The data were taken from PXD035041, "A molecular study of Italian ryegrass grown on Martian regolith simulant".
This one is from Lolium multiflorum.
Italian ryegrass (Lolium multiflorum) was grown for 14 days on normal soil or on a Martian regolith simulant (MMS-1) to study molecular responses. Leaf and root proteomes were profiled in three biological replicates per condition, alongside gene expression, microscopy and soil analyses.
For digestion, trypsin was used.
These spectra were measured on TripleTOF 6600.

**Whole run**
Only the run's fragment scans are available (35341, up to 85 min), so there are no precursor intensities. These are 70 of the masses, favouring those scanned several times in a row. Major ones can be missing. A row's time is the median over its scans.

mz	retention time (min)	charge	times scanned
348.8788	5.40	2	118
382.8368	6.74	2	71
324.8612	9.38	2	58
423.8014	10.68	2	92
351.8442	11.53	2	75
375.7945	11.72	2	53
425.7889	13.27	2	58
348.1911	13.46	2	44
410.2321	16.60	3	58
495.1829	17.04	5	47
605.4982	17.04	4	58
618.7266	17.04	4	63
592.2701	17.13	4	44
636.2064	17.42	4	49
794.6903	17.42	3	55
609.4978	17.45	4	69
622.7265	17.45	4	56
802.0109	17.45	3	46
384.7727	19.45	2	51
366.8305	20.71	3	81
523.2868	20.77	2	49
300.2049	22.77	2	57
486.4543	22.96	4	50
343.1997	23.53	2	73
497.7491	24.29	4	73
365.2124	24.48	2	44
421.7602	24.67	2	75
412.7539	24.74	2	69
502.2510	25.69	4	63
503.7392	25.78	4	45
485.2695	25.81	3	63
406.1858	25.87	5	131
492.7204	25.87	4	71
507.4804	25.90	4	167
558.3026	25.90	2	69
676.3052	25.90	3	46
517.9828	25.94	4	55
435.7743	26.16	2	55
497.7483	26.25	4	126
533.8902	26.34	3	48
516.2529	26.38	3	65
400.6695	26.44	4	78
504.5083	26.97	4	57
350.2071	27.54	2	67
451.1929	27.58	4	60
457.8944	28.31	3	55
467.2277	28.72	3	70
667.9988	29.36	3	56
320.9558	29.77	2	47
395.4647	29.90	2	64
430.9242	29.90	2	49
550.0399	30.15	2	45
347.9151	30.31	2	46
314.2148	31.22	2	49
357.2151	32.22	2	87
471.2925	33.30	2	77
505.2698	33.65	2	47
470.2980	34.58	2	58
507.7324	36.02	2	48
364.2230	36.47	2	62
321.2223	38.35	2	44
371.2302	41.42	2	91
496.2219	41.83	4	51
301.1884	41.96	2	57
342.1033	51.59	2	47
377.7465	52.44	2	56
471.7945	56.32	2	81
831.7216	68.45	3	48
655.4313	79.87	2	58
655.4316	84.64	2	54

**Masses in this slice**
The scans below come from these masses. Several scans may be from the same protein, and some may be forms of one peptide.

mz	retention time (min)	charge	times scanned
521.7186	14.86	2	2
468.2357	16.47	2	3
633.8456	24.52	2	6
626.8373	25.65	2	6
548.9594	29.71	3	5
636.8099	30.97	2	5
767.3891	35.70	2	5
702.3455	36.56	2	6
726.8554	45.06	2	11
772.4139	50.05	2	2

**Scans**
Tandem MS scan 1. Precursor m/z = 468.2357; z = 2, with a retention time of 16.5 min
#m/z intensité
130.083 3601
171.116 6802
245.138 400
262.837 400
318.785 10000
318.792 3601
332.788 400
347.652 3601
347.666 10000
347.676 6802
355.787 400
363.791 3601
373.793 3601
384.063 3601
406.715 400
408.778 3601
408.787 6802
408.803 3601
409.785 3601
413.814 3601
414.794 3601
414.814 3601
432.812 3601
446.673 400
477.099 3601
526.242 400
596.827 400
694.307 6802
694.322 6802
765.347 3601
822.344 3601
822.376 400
Annotation:
526.242 → y4
694.322 → y6 +PA
347.666 → y6^2
765.347 → y7 +A
822.376 → y8 +G
171.116 → b2 +IG
ID: IGAPAM[Dioxidation]TSR [90%]

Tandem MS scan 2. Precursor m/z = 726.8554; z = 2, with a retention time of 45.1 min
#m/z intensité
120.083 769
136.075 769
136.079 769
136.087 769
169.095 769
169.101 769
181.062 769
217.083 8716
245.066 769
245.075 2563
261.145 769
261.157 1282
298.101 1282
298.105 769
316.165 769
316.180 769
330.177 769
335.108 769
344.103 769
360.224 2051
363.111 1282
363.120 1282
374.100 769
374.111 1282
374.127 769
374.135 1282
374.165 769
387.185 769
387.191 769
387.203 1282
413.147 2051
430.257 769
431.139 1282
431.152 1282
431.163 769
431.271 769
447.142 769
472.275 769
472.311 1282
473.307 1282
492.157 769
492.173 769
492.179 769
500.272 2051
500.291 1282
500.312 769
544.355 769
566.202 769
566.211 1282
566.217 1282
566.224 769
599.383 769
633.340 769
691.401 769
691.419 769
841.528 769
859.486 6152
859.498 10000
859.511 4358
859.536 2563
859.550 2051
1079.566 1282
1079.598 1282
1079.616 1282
Annotation:
261.157 → y2 +NK
360.224 → y3 +V
473.307 → y4 +L
544.355 → y5 +A
691.419 → y6 +F
859.498 → y8 +PA
430.257 → y8^2
1079.598 → y10 +GY
245.075 → b2 +DE
374.127 → b3 +E
431.139 → b4 +G
217.083 → a2
316.165 → internal PAF
387.203 → internal PAFA
431.271 → internal FALV
500.291 → internal PAFAL
120.083 → imm. F
136.075 → imm. Y
ID: DEEGYPAFALVNK [99%]

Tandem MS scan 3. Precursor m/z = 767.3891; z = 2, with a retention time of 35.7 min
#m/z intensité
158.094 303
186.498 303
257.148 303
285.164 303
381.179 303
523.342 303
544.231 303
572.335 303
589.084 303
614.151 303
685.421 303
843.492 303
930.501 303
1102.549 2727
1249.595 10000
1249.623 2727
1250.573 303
Annotation:
572.335 → y6
685.421 → y7 +L
843.492 → y9 +SA
930.501 → y10 +S
1102.549 → y12 +GD
1249.623 → y13 +F
285.164 → b3 +NAV
158.094 → a2
ID: NAVFGDSSALSPGGVR [90%]

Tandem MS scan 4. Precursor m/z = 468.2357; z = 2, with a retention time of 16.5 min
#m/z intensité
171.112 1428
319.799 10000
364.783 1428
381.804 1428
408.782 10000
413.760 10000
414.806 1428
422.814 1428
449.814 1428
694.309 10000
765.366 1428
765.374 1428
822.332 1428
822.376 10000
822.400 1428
Annotation:
694.309 → y6
765.366 → y7 +A
822.376 → y8 +G
171.112 → b2 +IG
ID: IGAP[Oxidation]AM[Oxidation]TSR [35%]

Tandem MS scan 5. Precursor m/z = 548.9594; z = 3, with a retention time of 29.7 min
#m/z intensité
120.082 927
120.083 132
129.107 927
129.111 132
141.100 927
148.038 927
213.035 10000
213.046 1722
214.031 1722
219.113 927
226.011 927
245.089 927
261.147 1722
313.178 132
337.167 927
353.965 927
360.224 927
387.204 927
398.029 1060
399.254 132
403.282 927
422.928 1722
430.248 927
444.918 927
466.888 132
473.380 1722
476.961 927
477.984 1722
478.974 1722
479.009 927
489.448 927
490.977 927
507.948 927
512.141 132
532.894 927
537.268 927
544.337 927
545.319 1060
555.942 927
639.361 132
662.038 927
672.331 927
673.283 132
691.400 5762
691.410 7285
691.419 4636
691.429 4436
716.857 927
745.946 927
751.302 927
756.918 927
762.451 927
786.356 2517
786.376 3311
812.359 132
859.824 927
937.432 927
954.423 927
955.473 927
Annotation:
261.147 → y2 +NK
360.224 → y3 +V
544.337 → y5 +AI
691.410 → y6 +F
762.451 → y7 +A
430.248 → y8^2 +P
672.331 → b6
786.356 → b7 +N
954.423 → b9 +PA
937.432 → b9-17
387.204 → internal PAFA
120.082 → imm. F
ID: IKDEEGNPAFAIVNK [99%]

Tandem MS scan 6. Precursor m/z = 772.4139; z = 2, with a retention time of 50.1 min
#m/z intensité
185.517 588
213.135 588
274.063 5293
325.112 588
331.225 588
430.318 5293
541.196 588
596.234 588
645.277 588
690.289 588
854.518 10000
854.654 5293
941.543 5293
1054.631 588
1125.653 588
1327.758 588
Annotation:
331.225 → y3 +ALK
430.318 → y4 +V
854.518 → y8
941.543 → y9 +S
1054.631 → y10 +L
1125.653 → y11 +A
1327.758 → y13 +SD
690.289 → b7
ID: ESSDALSPLVDVALK [99%]

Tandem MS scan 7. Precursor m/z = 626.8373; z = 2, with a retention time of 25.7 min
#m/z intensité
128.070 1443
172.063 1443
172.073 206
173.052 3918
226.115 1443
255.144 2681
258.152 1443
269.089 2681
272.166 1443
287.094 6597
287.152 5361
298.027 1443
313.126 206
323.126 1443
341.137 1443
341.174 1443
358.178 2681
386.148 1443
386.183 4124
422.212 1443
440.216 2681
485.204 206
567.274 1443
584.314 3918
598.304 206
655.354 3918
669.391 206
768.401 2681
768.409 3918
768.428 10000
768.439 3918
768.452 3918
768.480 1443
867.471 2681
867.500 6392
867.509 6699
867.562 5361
Annotation:
272.166 → y2 +PR
584.314 → y5 +PTN
655.354 → y6 +A
768.439 → y7 +L
867.509 → y8 +V
173.052 → b2 +DG
287.094 → b3 +N
598.304 → b6 +VVL
867.471 → b9 +APT
255.144 → y2-17
567.274 → y5-17
269.089 → b3-18
ID: DGNVVLAPTNPR [99%]

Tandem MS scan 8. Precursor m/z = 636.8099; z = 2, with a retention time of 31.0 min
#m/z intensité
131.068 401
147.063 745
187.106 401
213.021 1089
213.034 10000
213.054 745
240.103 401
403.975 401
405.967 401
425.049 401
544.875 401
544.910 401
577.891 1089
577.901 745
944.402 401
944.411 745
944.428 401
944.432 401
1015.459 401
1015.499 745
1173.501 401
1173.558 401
Annotation:
944.432 → y8
1015.459 → y9 +A
1173.558 → y11 +SA
187.106 → b2 +VS
ID: VSAADGYIDYAK [90%]

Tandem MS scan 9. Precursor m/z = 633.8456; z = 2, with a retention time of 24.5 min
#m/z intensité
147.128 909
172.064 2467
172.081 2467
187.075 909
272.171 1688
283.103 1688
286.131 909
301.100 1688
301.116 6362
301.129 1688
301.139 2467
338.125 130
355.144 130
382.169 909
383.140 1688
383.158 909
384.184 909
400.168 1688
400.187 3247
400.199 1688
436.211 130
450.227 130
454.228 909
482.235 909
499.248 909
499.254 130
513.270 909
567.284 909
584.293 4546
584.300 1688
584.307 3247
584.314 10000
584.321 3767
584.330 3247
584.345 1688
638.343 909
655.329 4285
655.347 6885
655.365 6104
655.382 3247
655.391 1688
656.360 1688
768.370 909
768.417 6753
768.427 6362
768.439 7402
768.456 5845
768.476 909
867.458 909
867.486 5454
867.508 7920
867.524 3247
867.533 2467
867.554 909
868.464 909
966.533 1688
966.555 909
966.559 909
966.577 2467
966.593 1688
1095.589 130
Annotation:
272.171 → y2 +PR
584.314 → y5 +PTN
655.347 → y6 +A
768.439 → y7 +L
867.508 → y8 +V
966.577 → y9 +V
1095.589 → y10 +E
301.116 → b3 +NGE
400.187 → b4 +V
499.248 → b5 +V
567.284 → y5-17
638.343 → y6-17
283.103 → b3-18
382.169 → b4-18
383.158 → b4-17
482.235 → b5-17
384.184 → internal APTN
ID: NGEVVLAPTNPR [99%]

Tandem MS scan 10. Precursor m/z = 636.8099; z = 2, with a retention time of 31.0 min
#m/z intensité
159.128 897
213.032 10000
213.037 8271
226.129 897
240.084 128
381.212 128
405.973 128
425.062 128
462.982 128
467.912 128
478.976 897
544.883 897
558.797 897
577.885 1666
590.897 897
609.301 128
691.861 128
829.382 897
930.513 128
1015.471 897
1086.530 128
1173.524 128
Annotation:
381.212 → y3 +YAK
609.301 → y5 +ID
829.382 → y7 +GY
1015.471 → y9 +AD
1086.530 → y10 +A
1173.524 → y11 +S
ID: VSAADGYIDYAK [90%]

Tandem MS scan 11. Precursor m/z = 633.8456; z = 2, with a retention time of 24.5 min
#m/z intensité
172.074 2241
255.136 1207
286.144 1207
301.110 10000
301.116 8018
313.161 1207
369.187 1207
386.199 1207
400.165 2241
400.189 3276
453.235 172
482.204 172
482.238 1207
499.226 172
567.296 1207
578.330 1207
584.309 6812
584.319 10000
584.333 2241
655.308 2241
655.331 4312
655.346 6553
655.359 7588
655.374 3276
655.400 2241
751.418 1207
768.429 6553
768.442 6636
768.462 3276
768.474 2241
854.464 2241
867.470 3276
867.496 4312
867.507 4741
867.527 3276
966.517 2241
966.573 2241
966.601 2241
Same precursor as scan 9 and at about the same time. Shared peaks include scan 9's b3, b4, y5, y6, y7, y8 and y9.
Annotation:
584.319 → y5
655.346 → y6 +A
768.442 → y7 +L
867.507 → y8 +V
966.573 → y9 +V
172.074 → b2 +NG
301.116 → b3 +E
400.189 → b4 +V
369.187 → y3-17
567.296 → y5-17
751.418 → y7-17
482.238 → b5-17
286.144 → internal GEV
ID: NGEVVLAPTNPR [99%]

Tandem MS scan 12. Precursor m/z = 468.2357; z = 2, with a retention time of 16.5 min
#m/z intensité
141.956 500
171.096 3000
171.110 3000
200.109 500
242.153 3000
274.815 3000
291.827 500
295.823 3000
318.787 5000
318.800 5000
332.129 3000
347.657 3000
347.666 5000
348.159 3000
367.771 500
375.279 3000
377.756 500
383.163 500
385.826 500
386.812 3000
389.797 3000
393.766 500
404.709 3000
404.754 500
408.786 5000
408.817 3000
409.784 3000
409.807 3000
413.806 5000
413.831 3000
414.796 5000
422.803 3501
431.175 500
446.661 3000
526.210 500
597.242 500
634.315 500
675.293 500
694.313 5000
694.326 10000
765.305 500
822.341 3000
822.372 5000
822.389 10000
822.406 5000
The same precursor as scan 1 and at about the same time. Recurring here: that scan's b2, y6, y6^2 and y8.
Annotation:
526.210 → y4
597.242 → y5 +A
694.313 → y6 +P
347.666 → y6^2
822.372 → y8 +GA
171.110 → b2 +IG
242.153 → b3 +A
ID: IGAPAM[Dioxidation]TSR [90%]

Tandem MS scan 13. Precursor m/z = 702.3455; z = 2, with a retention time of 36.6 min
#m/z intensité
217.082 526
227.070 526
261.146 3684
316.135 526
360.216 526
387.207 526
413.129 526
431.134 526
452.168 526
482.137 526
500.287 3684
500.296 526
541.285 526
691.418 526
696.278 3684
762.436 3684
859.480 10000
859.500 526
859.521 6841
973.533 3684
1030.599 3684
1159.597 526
Against scan 5, this peptide measures about 241.18 Da lighter. Recurring here: scan 5's y2, y3, y6 and y7.
Annotation:
261.146 → y2 +NK
360.216 → y3 +V
691.418 → y6 +FAI
762.436 → y7 +A
859.500 → y8 +P
973.533 → y9 +N
1030.599 → y10 +G
1159.597 → y11 +E
431.134 → b4
227.070 → b2-18
413.129 → b4-18
217.082 → a2
500.287 → internal PAFAI
ID: DEEGNPAFAIVNK [99%]

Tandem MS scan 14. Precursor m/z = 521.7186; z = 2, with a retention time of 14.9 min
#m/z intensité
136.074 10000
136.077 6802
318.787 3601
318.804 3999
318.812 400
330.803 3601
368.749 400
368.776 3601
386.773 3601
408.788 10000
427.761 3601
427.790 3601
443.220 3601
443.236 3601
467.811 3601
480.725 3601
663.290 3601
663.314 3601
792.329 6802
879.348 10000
Annotation:
443.236 → y4
663.290 → y6 +GM[Dioxidation]
792.329 → y7 +E
879.348 → y8 +S
136.077 → imm. Y
ID: YSEGM[Dioxidation]PGNR [90%]

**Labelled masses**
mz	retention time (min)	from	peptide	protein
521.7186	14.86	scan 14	YSEGM[Dioxidation]PGNR	Serine hydroxymethyltransferase (A0AAD8T586)
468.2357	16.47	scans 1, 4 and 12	IGAPAM[Dioxidation]TSR	Serine hydroxymethyltransferase (A0AAD8T586)
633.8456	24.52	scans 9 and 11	NGEVVLAPTNPR	Uncharacterized protein (A0AAD8SES9)
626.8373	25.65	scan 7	DGNVVLAPTNPR	Uncharacterized protein (A0AAD8SES9)
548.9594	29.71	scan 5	IKDEEGNPAFAIVNK	Uncharacterized protein (A0AAD8SES9)
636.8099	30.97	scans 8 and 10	VSAADGYIDYAK	Serine hydroxymethyltransferase (A0AAD8T586)
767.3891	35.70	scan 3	NAVFGDSSALSPGGVR	Serine hydroxymethyltransferase (A0AAD8T586)
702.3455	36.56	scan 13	DEEGNPAFAIVNK	Uncharacterized protein (A0AAD8SES9)
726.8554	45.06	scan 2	DEEGYPAFALVNK	Uncharacterized protein (A0AAD8SES9)
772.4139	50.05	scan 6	ESSDALSPLVDVALK	phosphoglucomutase (alpha-D-glucose-1,6-bisphosphate-dependent) (A0AAD8S2X7)

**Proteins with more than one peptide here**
- Scans 1, 3, 8, 10, 12 and 14: 4 peptides of Serine hydroxymethyltransferase (QYE76_058297, A0AAD8T586). These scans cover residues 59-67, 161-172 and 374-398 of its 471 residues. Scan 4 may belong here too.
- Scans 2, 5, 7, 9, 11 and 13: 5 peptides of Uncharacterized protein (QYE76_068184, A0AAD8SES9). These scans cover residues 45-56, 72-86, 217-228 and 246-258 of its 707 residues.